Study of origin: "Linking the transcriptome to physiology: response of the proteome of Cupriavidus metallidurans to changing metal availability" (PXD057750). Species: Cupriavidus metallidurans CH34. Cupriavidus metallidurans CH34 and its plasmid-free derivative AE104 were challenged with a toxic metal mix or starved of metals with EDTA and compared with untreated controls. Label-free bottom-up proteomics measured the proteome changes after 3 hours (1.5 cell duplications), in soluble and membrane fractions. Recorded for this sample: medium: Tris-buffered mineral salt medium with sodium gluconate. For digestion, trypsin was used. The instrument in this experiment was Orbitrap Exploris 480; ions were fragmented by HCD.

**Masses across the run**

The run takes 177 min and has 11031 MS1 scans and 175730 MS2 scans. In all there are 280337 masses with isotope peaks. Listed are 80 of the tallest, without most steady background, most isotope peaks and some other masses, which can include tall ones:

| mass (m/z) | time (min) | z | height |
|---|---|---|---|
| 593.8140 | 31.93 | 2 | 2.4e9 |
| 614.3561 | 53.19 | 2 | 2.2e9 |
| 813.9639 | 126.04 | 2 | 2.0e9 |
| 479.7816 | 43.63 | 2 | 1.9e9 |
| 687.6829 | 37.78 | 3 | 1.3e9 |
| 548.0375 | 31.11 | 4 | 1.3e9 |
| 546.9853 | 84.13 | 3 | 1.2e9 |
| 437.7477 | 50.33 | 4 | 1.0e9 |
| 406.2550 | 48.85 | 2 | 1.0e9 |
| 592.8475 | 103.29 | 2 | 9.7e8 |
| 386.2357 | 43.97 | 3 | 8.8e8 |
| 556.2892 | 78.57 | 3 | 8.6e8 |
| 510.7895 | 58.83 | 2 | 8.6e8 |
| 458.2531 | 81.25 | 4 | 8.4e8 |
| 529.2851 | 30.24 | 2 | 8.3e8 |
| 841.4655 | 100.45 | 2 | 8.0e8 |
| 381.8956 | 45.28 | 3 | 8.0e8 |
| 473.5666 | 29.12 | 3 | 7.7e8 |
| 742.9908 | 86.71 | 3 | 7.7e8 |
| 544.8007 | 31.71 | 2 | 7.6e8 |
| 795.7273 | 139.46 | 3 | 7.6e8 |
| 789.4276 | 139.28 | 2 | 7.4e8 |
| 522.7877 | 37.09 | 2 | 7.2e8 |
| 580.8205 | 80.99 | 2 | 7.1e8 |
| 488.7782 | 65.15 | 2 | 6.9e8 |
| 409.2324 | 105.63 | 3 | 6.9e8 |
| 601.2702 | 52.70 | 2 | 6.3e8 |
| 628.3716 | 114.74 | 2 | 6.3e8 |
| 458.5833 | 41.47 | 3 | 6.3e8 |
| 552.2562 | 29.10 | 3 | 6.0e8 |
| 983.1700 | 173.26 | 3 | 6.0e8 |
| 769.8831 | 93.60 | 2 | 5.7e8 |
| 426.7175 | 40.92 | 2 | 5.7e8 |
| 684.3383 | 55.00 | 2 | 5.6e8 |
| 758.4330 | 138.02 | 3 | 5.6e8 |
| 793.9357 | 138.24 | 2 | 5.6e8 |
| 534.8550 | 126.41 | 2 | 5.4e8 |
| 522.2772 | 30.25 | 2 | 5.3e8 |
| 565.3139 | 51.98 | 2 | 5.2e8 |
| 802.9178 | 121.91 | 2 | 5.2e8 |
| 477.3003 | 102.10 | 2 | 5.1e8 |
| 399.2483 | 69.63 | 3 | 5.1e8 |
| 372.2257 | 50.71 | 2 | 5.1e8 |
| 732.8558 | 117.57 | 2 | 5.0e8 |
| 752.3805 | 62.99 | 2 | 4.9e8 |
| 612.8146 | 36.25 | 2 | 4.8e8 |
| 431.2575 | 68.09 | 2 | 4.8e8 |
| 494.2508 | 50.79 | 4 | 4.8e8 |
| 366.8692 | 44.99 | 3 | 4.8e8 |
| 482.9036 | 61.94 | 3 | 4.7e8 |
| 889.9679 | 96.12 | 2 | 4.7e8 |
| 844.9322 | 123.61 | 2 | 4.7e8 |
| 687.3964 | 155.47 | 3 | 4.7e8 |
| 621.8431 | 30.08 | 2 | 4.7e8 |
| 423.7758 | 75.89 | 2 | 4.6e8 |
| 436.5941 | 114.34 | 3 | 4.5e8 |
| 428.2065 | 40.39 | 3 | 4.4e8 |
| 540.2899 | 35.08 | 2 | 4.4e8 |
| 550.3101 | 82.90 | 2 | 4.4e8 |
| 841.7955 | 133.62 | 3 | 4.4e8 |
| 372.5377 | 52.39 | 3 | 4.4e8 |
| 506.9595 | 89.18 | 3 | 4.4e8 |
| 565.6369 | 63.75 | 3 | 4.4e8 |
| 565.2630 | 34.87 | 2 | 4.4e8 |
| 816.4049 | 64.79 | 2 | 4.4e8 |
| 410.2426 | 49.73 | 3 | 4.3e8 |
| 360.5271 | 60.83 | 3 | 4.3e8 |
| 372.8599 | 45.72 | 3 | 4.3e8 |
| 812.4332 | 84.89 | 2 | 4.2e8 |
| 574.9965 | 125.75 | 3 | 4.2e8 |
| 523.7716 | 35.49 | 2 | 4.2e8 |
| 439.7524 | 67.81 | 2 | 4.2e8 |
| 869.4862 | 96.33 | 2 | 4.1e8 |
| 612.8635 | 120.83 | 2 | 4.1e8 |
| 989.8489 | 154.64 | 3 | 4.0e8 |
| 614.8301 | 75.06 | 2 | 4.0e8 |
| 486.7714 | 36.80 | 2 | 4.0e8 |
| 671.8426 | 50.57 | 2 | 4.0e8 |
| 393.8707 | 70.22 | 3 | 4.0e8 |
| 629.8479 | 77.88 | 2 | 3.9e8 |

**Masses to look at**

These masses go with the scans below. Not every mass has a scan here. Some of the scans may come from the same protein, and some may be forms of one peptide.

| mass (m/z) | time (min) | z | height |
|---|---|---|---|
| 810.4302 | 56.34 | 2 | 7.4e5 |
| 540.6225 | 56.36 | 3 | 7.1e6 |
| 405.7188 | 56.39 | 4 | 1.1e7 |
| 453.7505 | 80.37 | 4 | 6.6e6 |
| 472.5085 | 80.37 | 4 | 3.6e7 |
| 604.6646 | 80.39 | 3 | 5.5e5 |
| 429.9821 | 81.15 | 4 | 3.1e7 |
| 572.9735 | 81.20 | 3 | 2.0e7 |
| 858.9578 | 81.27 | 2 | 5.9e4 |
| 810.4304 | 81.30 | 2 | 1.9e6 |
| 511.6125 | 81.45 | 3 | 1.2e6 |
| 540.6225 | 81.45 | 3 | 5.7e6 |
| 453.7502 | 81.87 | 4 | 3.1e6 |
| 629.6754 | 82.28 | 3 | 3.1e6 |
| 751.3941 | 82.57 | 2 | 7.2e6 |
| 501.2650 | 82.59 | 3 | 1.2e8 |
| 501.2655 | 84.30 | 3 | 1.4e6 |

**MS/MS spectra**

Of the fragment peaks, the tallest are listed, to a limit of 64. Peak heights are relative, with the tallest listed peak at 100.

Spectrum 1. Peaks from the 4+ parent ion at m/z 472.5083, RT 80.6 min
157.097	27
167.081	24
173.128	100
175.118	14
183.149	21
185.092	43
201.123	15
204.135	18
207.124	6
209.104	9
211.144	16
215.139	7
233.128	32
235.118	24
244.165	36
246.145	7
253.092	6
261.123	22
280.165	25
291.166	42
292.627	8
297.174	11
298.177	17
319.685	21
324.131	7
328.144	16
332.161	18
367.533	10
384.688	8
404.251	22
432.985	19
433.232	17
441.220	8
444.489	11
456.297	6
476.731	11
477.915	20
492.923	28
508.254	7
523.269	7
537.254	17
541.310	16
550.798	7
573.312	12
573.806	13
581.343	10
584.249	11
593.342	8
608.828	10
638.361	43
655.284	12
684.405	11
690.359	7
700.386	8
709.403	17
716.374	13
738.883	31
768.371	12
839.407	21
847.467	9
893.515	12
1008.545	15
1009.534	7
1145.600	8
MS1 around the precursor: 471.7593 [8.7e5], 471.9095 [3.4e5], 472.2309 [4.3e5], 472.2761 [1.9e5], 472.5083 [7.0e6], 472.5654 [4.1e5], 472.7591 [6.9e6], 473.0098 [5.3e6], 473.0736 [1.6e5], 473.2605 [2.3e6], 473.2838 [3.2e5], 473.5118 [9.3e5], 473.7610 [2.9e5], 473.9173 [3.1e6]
ID: no confident match

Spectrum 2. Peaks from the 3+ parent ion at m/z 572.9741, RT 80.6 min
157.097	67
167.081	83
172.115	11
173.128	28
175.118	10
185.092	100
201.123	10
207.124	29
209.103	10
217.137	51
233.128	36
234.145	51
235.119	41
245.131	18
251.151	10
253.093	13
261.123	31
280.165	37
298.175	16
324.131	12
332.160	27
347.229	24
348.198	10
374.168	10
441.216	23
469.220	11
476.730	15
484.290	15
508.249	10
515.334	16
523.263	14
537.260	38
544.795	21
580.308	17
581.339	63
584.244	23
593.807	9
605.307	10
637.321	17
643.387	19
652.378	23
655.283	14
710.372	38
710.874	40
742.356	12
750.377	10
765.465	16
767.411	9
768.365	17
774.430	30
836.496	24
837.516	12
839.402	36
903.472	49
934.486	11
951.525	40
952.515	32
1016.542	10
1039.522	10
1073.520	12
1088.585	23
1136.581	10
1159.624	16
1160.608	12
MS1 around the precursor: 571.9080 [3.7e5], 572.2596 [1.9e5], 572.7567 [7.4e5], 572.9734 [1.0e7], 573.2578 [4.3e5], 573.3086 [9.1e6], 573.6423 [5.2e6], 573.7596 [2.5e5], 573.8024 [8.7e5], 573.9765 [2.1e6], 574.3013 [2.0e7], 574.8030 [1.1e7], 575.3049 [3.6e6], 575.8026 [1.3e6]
ID: PSLPYAHDALAPHISK
Confidence: 0.99
Protein: Superoxide dismutase (sodB, Q1LR01)
Identified fragments: 157.10 -> a_2, 167.08 -> b_2-18, 173.13 -> internal SL-28, 185.09 -> b_2, 201.12 -> internal SL, 207.12 -> internal PH-28, 209.10 -> internal AH, 233.13 -> internal PY-28, 234.15 -> y_2, 235.12 -> internal PH, 251.15 -> internal HI, 253.09 -> internal HD, 261.12 -> internal PY, 280.17 -> b_3-18, 298.18 -> b_3, 324.13 -> internal AHD, 332.16 -> internal PYA, 347.23 -> y_3, 441.22 -> b_8^2, 469.22 -> internal PYAH, 476.73 -> b_9^2, 484.29 -> y_4, 544.80 -> y_10^2, 580.31 -> y_11^2, 581.34 -> y_5, 584.24 -> internal PYAHD, 652.38 -> y_6, 655.28 -> internal PYAHDA, 710.37 -> y_13^2, 710.87 -> y_13^2 M+1, 765.47 -> y_7, 836.50 -> y_8, 951.53 -> y_9, 1088.59 -> y_10, 1136.58 -> b_11, 1159.62 -> y_11

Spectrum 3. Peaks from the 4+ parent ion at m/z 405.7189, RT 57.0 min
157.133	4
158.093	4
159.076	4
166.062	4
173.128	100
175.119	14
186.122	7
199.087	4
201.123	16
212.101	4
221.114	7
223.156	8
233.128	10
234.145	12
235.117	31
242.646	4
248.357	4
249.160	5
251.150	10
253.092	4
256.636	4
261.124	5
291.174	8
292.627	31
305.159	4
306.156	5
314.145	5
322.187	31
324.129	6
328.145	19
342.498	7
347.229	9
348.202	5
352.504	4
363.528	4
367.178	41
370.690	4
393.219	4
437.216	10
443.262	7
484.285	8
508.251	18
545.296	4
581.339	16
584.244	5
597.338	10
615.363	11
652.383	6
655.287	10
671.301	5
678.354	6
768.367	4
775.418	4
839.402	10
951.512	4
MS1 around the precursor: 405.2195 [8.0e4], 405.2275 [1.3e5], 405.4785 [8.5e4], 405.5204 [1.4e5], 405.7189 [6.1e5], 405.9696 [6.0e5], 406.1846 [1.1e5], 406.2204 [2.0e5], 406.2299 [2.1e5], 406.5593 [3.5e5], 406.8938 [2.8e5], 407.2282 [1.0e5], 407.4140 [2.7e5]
Compared with scan 2, the neutral mass is about 97.05 Da lighter. The peaks in common include that scan's y_2, y_3, y_4, y_5, y_6 and y_9. Shifted by that mass: scan 2's b_3 to 201.12 (b_2 here).
ID: SLPYAHDALAPHISK
Confidence: 0.99
Protein: Superoxide dismutase (sodB, Q1LR01)
Identified fragments: 173.13 -> a_2, 201.12 -> b_2, 234.15 -> y_2, 242.65 -> y_4^2, 291.17 -> y_5^2, 306.16 -> internal APH, 324.13 -> internal AHD, 347.23 -> y_3, 348.20 -> internal PHI, 363.53 -> y_10^3, 437.22 -> internal HDAL, 484.29 -> y_4, 581.34 -> y_5, 584.24 -> internal PYAHD, 652.38 -> y_6, 655.29 -> internal PYAHDA, 951.51 -> y_9

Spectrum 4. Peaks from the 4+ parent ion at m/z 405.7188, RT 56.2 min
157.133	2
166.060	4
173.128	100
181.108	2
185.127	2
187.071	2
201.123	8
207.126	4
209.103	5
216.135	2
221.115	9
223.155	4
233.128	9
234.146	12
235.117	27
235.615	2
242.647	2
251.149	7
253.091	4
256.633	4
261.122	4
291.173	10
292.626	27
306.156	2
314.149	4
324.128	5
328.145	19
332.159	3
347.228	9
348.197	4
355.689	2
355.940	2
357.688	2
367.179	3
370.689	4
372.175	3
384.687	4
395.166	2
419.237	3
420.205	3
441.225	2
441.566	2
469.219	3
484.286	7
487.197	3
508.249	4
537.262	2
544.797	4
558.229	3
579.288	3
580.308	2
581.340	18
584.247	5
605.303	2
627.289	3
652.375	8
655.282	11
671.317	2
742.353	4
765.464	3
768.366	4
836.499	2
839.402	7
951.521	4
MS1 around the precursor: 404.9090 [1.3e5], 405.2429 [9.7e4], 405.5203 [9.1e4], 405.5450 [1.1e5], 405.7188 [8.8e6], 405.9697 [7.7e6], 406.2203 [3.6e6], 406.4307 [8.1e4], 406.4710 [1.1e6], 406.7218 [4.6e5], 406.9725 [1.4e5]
Same precursor as scan 3. The peaks in common include that scan's y_2, y_3, y_4, y_4^2, y_5, y_5^2, y_6 and y_9.
ID: SLPYAHDALAPHISK
Confidence: 0.99
Protein: Superoxide dismutase (sodB, Q1LR01)
Identified fragments: 157.13 -> internal AL-28, 173.13 -> a_2, 181.11 -> internal AH-28, 185.13 -> internal AL, 187.07 -> internal DA, 201.12 -> b_2, 207.13 -> internal PH-28, 209.10 -> internal AH, 216.14 -> y_2-18, 223.16 -> internal HI-28, 233.13 -> internal PY-28, 234.15 -> y_2, 235.12 -> internal PH, 242.65 -> y_4^2, 251.15 -> internal HI, 253.09 -> internal HD, 261.12 -> internal PY, 291.17 -> y_5^2, 306.16 -> internal APH, 324.13 -> internal AHD, 332.16 -> internal PYA, 347.23 -> y_3, 355.69 -> y_13^4, 355.94 -> y_13^4 M+1, 395.17 -> internal AHDA, 419.24 -> internal LAPH, 441.57 -> y_12^3, 469.22 -> internal PYAH, 484.29 -> y_4, 544.80 -> y_10^2, 580.31 -> y_11^2, 581.34 -> y_5, 584.25 -> internal PYAHD, 652.38 -> y_6, 655.28 -> internal PYAHDA, 765.46 -> y_7, 836.50 -> y_8, 951.52 -> y_9

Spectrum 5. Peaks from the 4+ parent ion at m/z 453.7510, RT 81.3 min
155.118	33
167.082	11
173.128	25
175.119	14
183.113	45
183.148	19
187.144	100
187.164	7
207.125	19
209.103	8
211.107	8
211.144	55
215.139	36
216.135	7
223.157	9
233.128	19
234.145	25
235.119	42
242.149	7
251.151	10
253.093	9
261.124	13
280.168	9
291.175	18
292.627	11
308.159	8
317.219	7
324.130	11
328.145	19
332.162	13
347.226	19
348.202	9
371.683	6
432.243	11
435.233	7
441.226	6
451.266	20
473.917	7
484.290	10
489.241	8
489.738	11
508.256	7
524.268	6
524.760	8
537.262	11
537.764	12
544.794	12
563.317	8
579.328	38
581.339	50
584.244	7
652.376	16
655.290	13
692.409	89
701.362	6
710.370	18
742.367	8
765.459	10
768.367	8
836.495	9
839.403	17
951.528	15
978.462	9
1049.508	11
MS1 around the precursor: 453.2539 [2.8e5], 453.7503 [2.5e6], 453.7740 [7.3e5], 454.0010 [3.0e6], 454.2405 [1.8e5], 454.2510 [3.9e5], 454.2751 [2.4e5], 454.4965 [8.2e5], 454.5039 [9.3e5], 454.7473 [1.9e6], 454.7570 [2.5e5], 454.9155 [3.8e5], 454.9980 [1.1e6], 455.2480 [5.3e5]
Compared with scan 2, the neutral mass is about 95.07 Da heavier. The peaks in common include scan 2's y_4, y_5, y_6, y_7, y_8, y_9, y_10^2 and y_13^2. Moved by the same mass, divided by the ion's charge: that scan's b_2 to 280.17 (b_3 here), b_9^2 to 524.27 (b_10^2 here).
ID: LPS[Dehydrated]LPYAHDALAPHISK
Confidence: 0.85
Protein: Superoxide dismutase (sodB, Q1LR01)
Identified fragments: 183.15 -> a_2, 211.14 -> b_2, 216.14 -> y_2-18, 234.15 -> y_2, 280.17 -> b_3, 291.18 -> y_5^2, 324.13 -> internal AHD, 332.16 -> internal PYA, 347.23 -> y_3, 348.20 -> internal PHI, 435.23 -> internal PHIS, 473.92 -> y_13^3, 484.29 -> y_4, 524.27 -> b_10^2, 544.79 -> y_10^2, 581.34 -> y_5, 584.24 -> internal PYAHD, 652.38 -> y_6, 701.36 -> y_13-18^2, 710.37 -> y_13^2, 765.46 -> y_7, 836.50 -> y_8, 951.53 -> y_9

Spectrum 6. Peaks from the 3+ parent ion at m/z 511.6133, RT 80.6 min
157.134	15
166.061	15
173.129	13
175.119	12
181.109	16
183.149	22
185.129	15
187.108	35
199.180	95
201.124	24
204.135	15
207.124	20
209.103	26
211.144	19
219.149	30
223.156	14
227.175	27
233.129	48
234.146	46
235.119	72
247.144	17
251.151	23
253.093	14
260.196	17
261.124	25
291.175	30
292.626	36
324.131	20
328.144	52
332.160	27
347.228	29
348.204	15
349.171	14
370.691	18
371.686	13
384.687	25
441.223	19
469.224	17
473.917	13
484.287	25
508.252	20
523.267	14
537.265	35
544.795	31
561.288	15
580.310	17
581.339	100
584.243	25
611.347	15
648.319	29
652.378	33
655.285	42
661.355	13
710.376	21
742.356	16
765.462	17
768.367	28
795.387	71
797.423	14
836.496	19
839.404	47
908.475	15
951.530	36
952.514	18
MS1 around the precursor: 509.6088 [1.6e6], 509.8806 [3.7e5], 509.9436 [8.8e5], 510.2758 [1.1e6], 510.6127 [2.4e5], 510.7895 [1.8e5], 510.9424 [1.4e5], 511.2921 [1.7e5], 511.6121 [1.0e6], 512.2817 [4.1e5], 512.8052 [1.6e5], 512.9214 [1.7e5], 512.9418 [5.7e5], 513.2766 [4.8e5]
Compared with scan 4, this peptide measures about 87.03 Da lighter. Recurring here: scan 4's y_5, y_5^2, y_6, y_7, y_8, y_9, y_10^2 and y_11^2.
ID: LPYAHDALAPHISK
Confidence: 0.99
Protein: Superoxide dismutase (sodB, Q1LR01)
Identified fragments: 183.15 -> a_2, 211.14 -> b_2, 234.15 -> y_2, 291.18 -> y_5^2, 324.13 -> internal AHD, 332.16 -> internal PYA, 347.23 -> y_3, 348.20 -> internal PHI, 349.17 -> b_6^2, 384.69 -> b_7^2, 441.22 -> b_8^2, 473.92 -> y_13^3, 484.29 -> y_4, 544.80 -> y_10^2, 580.31 -> y_11^2, 581.34 -> y_5, 584.24 -> internal PYAHD, 652.38 -> y_6, 655.29 -> internal PYAHDA, 710.38 -> y_13^2, 765.46 -> y_7, 768.37 -> b_7, 836.50 -> y_8, 951.53 -> y_9

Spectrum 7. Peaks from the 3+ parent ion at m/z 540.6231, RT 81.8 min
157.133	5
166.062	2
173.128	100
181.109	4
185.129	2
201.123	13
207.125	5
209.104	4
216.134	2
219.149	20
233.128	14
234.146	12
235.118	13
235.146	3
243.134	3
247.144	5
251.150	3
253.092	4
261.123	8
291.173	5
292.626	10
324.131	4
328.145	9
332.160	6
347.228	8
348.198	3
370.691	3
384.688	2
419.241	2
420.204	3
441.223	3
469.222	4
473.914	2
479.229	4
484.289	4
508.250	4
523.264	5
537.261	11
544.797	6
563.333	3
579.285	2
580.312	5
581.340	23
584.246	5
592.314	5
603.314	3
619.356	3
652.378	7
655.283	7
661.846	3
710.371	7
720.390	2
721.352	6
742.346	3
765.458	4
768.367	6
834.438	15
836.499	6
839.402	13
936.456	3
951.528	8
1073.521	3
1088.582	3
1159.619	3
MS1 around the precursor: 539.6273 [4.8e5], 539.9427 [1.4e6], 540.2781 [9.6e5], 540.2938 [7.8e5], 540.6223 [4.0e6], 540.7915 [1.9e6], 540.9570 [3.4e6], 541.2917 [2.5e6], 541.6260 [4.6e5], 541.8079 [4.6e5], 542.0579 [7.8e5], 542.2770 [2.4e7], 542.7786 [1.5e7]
Same neutral mass as scan 3, in a different charge state, but 25 min later. Recurring here: scan 3's b_2, y_2, y_3, y_4, y_5, y_5^2, y_6 and y_9.
ID: SLPYAHDALAPHISK
Confidence: 0.99
Protein: Superoxide dismutase (sodB, Q1LR01)
Identified fragments: 157.13 -> internal AL-28, 173.13 -> a_2, 181.11 -> internal AH-28, 185.13 -> internal AL, 201.12 -> b_2, 207.13 -> internal PH-28, 209.10 -> internal AH, 216.13 -> y_2-18, 233.13 -> internal PY-28, 234.15 -> y_2, 235.12 -> internal PH, 251.15 -> internal HI, 253.09 -> internal HD, 261.12 -> internal PY, 291.17 -> y_5^2, 324.13 -> internal AHD, 332.16 -> internal PYA, 347.23 -> y_3, 419.24 -> internal LAPH, 469.22 -> internal PYAH, 473.91 -> y_13^3, 484.29 -> y_4, 544.80 -> y_10^2, 563.33 -> y_5-18, 580.31 -> y_11^2, 581.34 -> y_5, 584.25 -> internal PYAHD, 652.38 -> y_6, 655.28 -> internal PYAHDA, 661.85 -> y_12^2, 710.37 -> y_13^2, 765.46 -> y_7, 836.50 -> y_8, 951.53 -> y_9, 1088.58 -> y_10, 1159.62 -> y_11

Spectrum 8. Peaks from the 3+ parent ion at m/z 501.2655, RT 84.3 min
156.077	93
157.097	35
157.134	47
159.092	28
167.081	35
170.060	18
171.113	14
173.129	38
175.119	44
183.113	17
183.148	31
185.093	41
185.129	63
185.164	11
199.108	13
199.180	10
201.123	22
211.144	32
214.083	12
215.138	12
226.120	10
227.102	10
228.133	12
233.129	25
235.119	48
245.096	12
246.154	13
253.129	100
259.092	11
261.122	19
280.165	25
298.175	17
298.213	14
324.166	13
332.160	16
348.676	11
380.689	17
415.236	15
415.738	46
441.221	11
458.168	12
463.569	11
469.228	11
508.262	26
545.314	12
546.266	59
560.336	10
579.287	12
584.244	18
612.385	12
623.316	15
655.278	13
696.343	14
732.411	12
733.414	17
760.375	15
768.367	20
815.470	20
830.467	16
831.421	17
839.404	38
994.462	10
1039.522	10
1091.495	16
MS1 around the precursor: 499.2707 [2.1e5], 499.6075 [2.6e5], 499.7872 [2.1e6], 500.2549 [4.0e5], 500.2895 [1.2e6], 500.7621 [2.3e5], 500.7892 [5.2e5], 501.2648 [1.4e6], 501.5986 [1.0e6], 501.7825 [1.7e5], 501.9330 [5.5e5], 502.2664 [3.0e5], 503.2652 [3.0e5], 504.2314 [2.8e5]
ID: LPSLPYAHDALAPH
Confidence: 0.99
Protein: Superoxide dismutase (sodB, Q1LR01)
Identified fragments: 156.08 -> y_1, 183.15 -> a_2, 211.14 -> b_2, 235.12 -> y_2-18, 253.13 -> y_2, 280.17 -> b_3-18, 298.18 -> b_3, 324.17 -> y_3, 332.16 -> internal PYA, 380.69 -> y_7^2, 463.57 -> y_13^3, 546.27 -> y_10^2, 584.24 -> internal PYAHD, 623.32 -> y_6, 655.28 -> internal PYAHDA, 760.38 -> y_7, 994.46 -> y_9

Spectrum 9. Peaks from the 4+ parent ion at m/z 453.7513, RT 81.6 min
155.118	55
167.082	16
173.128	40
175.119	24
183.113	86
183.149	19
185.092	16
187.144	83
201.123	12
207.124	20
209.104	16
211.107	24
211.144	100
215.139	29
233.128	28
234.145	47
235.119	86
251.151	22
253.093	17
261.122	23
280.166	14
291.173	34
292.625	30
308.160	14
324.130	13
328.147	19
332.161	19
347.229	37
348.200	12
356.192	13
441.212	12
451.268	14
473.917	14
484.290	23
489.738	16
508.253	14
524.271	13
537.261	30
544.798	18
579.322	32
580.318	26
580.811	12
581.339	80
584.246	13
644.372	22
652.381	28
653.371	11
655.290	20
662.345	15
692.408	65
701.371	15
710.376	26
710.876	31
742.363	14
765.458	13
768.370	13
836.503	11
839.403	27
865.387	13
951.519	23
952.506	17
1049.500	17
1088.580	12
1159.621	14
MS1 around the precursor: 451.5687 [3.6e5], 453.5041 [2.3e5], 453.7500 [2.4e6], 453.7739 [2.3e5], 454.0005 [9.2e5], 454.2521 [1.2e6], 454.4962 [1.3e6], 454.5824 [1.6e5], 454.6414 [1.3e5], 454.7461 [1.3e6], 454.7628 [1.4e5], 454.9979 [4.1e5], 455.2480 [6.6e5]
Same precursor as scan 5 and at about the same time. Shared peaks include that scan's y_5^2, y_6, y_7, y_8, y_9, y_10^2, y_13^2 and y_13^3.
ID: LPS[Dehydrated]LPYAHDALAPHISK
Confidence: 0.85
Protein: Superoxide dismutase (sodB, Q1LR01)
Identified fragments: 183.15 -> a_2, 211.14 -> b_2, 234.15 -> y_2, 280.17 -> b_3, 291.17 -> y_5^2, 324.13 -> internal AHD, 332.16 -> internal PYA, 347.23 -> y_3, 473.92 -> y_13^3, 484.29 -> y_4, 524.27 -> b_10^2, 544.80 -> y_10^2, 580.32 -> y_11^2, 580.81 -> b_11^2, 581.34 -> y_5, 584.25 -> internal PYAHD, 652.38 -> y_6, 653.37 -> b_6, 701.37 -> y_13-18^2, 710.38 -> y_13^2, 710.88 -> y_13^2 M+1, 765.46 -> y_7, 836.50 -> y_8, 951.52 -> y_9, 1088.58 -> y_10, 1159.62 -> y_11

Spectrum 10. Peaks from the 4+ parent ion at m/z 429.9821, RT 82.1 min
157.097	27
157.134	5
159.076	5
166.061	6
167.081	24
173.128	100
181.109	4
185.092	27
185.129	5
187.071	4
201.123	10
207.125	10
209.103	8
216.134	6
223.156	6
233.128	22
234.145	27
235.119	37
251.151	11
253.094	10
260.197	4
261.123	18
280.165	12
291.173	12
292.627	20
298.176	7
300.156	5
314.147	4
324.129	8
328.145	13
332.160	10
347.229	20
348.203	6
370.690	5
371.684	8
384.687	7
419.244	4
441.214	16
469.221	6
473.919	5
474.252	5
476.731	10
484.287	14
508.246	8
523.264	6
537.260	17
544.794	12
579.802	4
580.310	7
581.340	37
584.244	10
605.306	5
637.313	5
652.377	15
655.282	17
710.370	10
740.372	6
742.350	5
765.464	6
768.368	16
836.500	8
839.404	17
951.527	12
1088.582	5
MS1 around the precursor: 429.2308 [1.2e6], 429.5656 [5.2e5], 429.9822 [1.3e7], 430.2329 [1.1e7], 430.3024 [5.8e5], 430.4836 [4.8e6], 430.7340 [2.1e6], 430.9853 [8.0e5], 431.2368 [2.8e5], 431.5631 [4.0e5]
Same neutral mass as scan 2, at another charge, but 2 min later. The peaks in common include that scan's y_6, y_7, y_8, y_9, y_10, y_10^2, y_11^2 and y_13^2.
ID: PSLPYAHDALAPHISK
Confidence: 0.99
Protein: Superoxide dismutase (sodB, Q1LR01)
Identified fragments: 157.10 -> a_2, 157.13 -> internal AL-28, 159.08 -> internal DA-28, 167.08 -> b_2-18, 173.13 -> internal SL-28, 181.11 -> internal AH-28, 185.09 -> b_2, 185.13 -> internal AL, 187.07 -> internal DA, 201.12 -> internal SL, 207.13 -> internal PH-28, 209.10 -> internal AH, 216.13 -> y_2-18, 223.16 -> internal HI-28, 233.13 -> internal PY-28, 234.15 -> y_2, 235.12 -> internal PH, 251.15 -> internal HI, 253.09 -> internal HD, 261.12 -> internal PY, 280.17 -> b_3-18, 291.17 -> y_5^2, 298.18 -> b_3, 300.16 -> internal DAL, 324.13 -> internal AHD, 332.16 -> internal PYA, 347.23 -> y_3, 348.20 -> internal PHI, 441.21 -> b_8^2, 469.22 -> internal PYAH, 473.92 -> y_13^3, 474.25 -> y_13^3 M+1, 476.73 -> b_9^2, 484.29 -> y_4, 544.79 -> y_10^2, 580.31 -> y_11^2, 581.34 -> y_5, 584.24 -> internal PYAHD, 652.38 -> y_6, 655.28 -> internal PYAHDA, 710.37 -> y_13^2, 765.46 -> y_7, 836.50 -> y_8, 951.53 -> y_9, 1088.58 -> y_10

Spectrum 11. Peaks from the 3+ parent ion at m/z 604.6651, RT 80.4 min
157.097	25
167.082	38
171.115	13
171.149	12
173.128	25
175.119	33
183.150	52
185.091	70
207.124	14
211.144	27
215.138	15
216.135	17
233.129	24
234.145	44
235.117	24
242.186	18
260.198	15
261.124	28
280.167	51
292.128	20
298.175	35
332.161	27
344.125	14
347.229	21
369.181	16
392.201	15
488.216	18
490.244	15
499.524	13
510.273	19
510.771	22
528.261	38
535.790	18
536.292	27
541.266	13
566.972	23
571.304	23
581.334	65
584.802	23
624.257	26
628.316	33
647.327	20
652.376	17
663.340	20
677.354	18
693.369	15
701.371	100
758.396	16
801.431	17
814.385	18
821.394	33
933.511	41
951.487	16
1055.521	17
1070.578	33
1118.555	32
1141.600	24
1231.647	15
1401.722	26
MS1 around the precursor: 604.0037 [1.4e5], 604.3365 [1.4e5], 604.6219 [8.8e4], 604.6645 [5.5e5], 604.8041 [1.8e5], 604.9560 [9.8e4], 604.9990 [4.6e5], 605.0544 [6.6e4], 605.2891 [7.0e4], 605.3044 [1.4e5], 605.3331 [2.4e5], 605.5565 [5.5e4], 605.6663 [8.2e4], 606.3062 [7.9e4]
The same neutral mass as scan 5, at another charge. A modification may sit on another residue here, which would move the fragments between the two sites. Recurring here: that scan's b_2, y_2, y_3, y_5 and y_6.
ID: LPSLPYAHD[Dehydrated]ALAPHISK
Confidence: 0.85
Protein: Superoxide dismutase (sodB, Q1LR01)
Identified fragments: 157.10 -> internal PS-28, 167.08 -> internal PS-18, 183.15 -> a_2, 185.09 -> internal PS, 207.12 -> internal PH-28, 211.14 -> b_2, 216.14 -> y_2-18, 233.13 -> internal PY-28, 234.15 -> y_2, 235.12 -> internal PH, 261.12 -> internal PY, 280.17 -> b_3-18, 298.18 -> b_3, 332.16 -> internal PYA, 347.23 -> y_3, 535.79 -> y_10^2, 566.97 -> y_16^3, 571.30 -> y_11^2, 581.33 -> y_5, 652.38 -> y_6, 701.37 -> y_13^2, 801.43 -> y_15^2, 933.51 -> y_9, 1070.58 -> y_10, 1141.60 -> y_11, 1231.65 -> b_12, 1401.72 -> y_13

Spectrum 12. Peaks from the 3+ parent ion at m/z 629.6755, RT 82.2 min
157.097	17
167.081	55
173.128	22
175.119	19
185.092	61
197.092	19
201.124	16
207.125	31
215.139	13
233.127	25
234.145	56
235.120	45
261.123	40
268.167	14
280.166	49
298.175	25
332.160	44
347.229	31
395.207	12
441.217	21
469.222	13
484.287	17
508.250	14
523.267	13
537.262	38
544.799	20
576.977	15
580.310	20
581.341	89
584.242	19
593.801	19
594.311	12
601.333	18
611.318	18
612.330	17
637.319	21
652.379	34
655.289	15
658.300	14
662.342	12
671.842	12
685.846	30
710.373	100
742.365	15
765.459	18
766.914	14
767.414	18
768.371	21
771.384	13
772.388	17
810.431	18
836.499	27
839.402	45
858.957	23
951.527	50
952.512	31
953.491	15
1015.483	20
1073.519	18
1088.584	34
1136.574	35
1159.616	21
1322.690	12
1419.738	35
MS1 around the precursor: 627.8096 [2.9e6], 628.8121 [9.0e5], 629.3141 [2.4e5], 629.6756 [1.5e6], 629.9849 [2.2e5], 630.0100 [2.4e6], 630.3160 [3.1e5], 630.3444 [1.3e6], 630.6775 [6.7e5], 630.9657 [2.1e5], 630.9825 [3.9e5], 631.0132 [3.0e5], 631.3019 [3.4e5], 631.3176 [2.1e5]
Compared with scan 9, this peptide measures about 75.03 Da heavier. The peaks in common include scan 9's y_7, y_8, y_9, y_10, y_10^2, y_11, y_11^2 and y_13^2.
ID: [Carbamidomethyl]-LPSLPYAHDALAPHISK
Confidence: 0.65
Protein: Superoxide dismutase (sodB, Q1LR01), if the peptide is right
Identified fragments: 234.15 -> y_2, 268.17 -> b_2, 280.17 -> internal PSL-18, 298.18 -> internal PSL, 332.16 -> internal PYA, 347.23 -> y_3, 469.22 -> internal PYAH, 484.29 -> y_4, 544.80 -> y_10^2, 580.31 -> y_11^2, 581.34 -> y_5, 584.24 -> internal PYAHD, 652.38 -> y_6, 710.37 -> y_13^2, 765.46 -> y_7, 766.91 -> y_14^2, 767.41 -> y_14^2 M+1, 810.43 -> y_15^2, 836.50 -> y_8, 858.96 -> y_16^2, 951.53 -> y_9, 1088.58 -> y_10, 1159.62 -> y_11, 1322.69 -> y_12, 1419.74 -> y_13

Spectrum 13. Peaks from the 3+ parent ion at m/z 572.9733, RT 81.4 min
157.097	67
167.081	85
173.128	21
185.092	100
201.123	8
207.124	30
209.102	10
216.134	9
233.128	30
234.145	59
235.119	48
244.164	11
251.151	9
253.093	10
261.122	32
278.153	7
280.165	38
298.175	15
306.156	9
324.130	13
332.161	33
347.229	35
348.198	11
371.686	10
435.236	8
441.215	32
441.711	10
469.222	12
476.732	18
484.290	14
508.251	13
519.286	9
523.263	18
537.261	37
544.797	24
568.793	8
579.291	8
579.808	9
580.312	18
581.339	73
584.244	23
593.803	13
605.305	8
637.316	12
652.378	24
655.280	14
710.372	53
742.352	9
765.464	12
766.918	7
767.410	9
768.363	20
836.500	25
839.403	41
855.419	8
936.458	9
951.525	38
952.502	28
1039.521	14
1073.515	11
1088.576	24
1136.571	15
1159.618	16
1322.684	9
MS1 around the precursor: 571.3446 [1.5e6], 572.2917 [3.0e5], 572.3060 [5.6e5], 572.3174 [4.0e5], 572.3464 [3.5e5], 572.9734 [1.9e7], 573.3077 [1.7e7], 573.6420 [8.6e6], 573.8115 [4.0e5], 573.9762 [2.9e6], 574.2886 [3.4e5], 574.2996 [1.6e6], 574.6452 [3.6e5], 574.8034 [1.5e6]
The same neutral mass as scan 10, at another charge. Recurring here: scan 10's y_6, y_7, y_8, y_9, y_10, y_10^2, y_11^2 and y_13^2.
ID: PSLPYAHDALAPHISK
Confidence: 0.99
Protein: Superoxide dismutase (sodB, Q1LR01)
Identified fragments: 157.10 -> a_2, 167.08 -> b_2-18, 173.13 -> internal SL-28, 185.09 -> b_2, 201.12 -> internal SL, 207.12 -> internal PH-28, 209.10 -> internal AH, 216.13 -> y_2-18, 233.13 -> internal PY-28, 234.15 -> y_2, 235.12 -> internal PH, 251.15 -> internal HI, 253.09 -> internal HD, 261.12 -> internal PY, 280.17 -> b_3-18, 298.18 -> b_3, 306.16 -> internal APH, 324.13 -> internal AHD, 332.16 -> internal PYA, 347.23 -> y_3, 435.24 -> internal PHIS, 441.22 -> b_8^2, 469.22 -> internal PYAH, 476.73 -> b_9^2, 484.29 -> y_4, 544.80 -> y_10^2, 568.79 -> b_11^2, 580.31 -> y_11^2, 581.34 -> y_5, 584.24 -> internal PYAHD, 652.38 -> y_6, 655.28 -> internal PYAHDA, 710.37 -> y_13^2, 765.46 -> y_7, 766.92 -> y_14^2, 836.50 -> y_8, 951.53 -> y_9, 1088.58 -> y_10, 1136.57 -> b_11, 1159.62 -> y_11, 1322.68 -> y_12

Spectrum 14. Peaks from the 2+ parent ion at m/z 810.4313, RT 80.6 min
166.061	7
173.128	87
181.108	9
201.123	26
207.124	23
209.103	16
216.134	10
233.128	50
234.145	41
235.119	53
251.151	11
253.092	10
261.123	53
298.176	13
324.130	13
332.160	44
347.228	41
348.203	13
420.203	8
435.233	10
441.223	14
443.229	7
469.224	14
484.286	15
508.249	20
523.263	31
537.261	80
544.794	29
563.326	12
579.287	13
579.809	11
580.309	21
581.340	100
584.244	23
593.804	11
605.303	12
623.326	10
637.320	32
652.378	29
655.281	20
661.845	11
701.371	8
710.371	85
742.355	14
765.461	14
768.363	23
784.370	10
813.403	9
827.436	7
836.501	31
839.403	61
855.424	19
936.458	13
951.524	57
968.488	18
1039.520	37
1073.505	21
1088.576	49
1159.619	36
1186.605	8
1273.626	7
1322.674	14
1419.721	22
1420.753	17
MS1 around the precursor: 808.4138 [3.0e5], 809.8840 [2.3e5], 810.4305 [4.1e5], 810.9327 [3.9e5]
Same neutral mass as scan 7, in a different charge state. Recurring here: that scan's y_8, y_9, y_10, y_10^2, y_11, y_11^2, y_12^2 and y_13^2.
ID: SLPYAHDALAPHISK
Confidence: 0.99
Protein: Superoxide dismutase (sodB, Q1LR01)
Identified fragments: 173.13 -> a_2, 181.11 -> internal AH-28, 201.12 -> b_2, 207.12 -> internal PH-28, 209.10 -> internal AH, 216.13 -> y_2-18, 233.13 -> internal PY-28, 234.15 -> y_2, 235.12 -> internal PH, 251.15 -> internal HI, 253.09 -> internal HD, 261.12 -> internal PY, 298.18 -> b_3, 324.13 -> internal AHD, 332.16 -> internal PYA, 347.23 -> y_3, 348.20 -> internal PHI, 435.23 -> internal PHIS, 443.23 -> b_4-18, 484.29 -> y_4, 544.79 -> y_10^2, 563.33 -> y_5-18, 580.31 -> y_11^2, 581.34 -> y_5, 584.24 -> internal PYAHD, 637.32 -> b_12^2, 652.38 -> y_6, 655.28 -> internal PYAHDA, 661.85 -> y_12^2, 701.37 -> y_13-18^2, 710.37 -> y_13^2, 765.46 -> y_7, 784.37 -> b_7, 836.50 -> y_8, 951.52 -> y_9, 968.49 -> b_9, 1039.52 -> b_10, 1088.58 -> y_10, 1159.62 -> y_11, 1273.63 -> b_12, 1322.67 -> y_12, 1419.72 -> y_13

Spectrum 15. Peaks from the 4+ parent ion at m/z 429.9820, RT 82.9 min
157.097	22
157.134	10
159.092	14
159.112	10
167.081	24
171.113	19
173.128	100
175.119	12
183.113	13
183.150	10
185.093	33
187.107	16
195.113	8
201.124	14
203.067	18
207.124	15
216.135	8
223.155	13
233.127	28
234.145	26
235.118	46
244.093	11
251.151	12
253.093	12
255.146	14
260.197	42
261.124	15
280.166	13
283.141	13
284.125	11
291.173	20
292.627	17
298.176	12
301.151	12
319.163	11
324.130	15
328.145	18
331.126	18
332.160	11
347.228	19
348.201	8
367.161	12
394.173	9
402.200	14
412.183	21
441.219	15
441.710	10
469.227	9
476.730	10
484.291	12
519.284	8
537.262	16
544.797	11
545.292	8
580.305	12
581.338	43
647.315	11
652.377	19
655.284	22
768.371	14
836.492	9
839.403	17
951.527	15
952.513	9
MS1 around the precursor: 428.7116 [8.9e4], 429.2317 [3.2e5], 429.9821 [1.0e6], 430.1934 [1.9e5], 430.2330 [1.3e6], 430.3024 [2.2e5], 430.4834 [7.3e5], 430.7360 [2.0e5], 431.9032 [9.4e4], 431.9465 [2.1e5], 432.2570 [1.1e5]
The same precursor as scan 10. Recurring here: that scan's y_4, y_5, y_5^2, y_6, y_8, y_9, y_10^2 and y_11^2.
ID: PSLPYAHDALAPHISK
Confidence: 0.99
Protein: Superoxide dismutase (sodB, Q1LR01)
Identified fragments: 157.10 -> a_2, 167.08 -> b_2-18, 185.09 -> b_2, 216.14 -> y_2-18, 234.15 -> y_2, 280.17 -> b_3-18, 291.17 -> y_5^2, 298.18 -> b_3, 324.13 -> internal AHD, 332.16 -> internal PYA, 347.23 -> y_3, 348.20 -> internal PHI, 441.22 -> b_8^2, 476.73 -> b_9^2, 484.29 -> y_4, 544.80 -> y_10^2, 580.31 -> y_11^2, 581.34 -> y_5, 652.38 -> y_6, 655.28 -> internal PYAHDA, 836.49 -> y_8, 951.53 -> y_9

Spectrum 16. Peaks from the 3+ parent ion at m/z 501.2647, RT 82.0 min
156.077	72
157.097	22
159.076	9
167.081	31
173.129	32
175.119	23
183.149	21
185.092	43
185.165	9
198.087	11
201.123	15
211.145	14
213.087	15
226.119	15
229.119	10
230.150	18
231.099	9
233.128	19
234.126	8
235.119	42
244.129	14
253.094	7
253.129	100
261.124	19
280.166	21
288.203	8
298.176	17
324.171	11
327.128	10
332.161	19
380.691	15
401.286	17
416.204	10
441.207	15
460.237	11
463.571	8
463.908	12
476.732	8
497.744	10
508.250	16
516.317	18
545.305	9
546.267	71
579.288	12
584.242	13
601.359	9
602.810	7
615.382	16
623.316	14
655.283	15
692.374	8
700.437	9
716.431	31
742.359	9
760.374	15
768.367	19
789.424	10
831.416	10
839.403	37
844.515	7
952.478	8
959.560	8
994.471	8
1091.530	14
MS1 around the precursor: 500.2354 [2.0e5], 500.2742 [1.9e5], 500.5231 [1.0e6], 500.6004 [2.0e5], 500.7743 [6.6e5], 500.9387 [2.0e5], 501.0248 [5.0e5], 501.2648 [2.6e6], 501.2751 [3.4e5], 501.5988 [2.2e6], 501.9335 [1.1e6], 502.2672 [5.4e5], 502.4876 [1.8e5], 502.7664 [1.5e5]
The same precursor as scan 8, but 2 min earlier. Shared peaks include scan 8's y_2, y_3, y_6, y_7, y_7^2, y_9, y_10^2 and y_13^3.
ID: LPSLPYAHDALAPH
Confidence: 0.99
Protein: Superoxide dismutase (sodB, Q1LR01)
Identified fragments: 156.08 -> y_1, 183.15 -> a_2, 211.15 -> b_2, 235.12 -> y_2-18, 253.13 -> y_2, 280.17 -> b_3-18, 298.18 -> b_3, 324.17 -> y_3, 332.16 -> internal PYA, 380.69 -> y_7^2, 416.20 -> y_8^2, 463.57 -> y_13^3, 463.91 -> y_13^3 M+1, 546.27 -> y_10^2, 602.81 -> y_11^2, 623.32 -> y_6, 655.28 -> internal PYAHDA, 742.36 -> y_7-18, 760.37 -> y_7, 831.42 -> y_8, 994.47 -> y_9, 1091.53 -> y_10

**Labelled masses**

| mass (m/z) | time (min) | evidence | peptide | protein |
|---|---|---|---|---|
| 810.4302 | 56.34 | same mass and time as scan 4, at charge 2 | SLPYAHDALAPHISK | sodB |
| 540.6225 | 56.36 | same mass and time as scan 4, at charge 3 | SLPYAHDALAPHISK | sodB |
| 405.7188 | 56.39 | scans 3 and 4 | SLPYAHDALAPHISK | sodB |
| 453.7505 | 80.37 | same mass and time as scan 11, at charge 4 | LPSLPYAHD[Dehydrated]ALAPHISK | sodB |
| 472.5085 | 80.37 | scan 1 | unknown | - |
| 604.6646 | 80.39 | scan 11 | LPSLPYAHD[Dehydrated]ALAPHISK | sodB |
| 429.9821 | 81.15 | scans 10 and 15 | PSLPYAHDALAPHISK | sodB |
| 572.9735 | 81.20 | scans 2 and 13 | PSLPYAHDALAPHISK | sodB |
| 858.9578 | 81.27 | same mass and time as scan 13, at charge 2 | PSLPYAHDALAPHISK | sodB |
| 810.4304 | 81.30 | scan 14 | SLPYAHDALAPHISK | sodB |
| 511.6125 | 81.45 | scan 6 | LPYAHDALAPHISK | sodB |
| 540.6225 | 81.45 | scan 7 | SLPYAHDALAPHISK | sodB |
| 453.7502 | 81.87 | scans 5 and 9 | LPS[Dehydrated]LPYAHDALAPHISK | sodB |
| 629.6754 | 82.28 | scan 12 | [Carbamidomethyl]-LPSLPYAHDALAPHISK (uncertain) | sodB, if the peptide is right |
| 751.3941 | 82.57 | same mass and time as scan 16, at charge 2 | LPSLPYAHDALAPH | sodB |
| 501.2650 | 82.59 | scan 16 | LPSLPYAHDALAPH | sodB |
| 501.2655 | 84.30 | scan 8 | LPSLPYAHDALAPH | sodB |

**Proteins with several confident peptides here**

- Scans 2, 3, 4, 5, 6, 7, 8, 9, 10, 11, 13, 14, 15 and 16: 5 peptides of Superoxide dismutase (sodB, Q1LR01). These scans cover residues 5-21 of its 192 residues. Scan 12 may belong here too.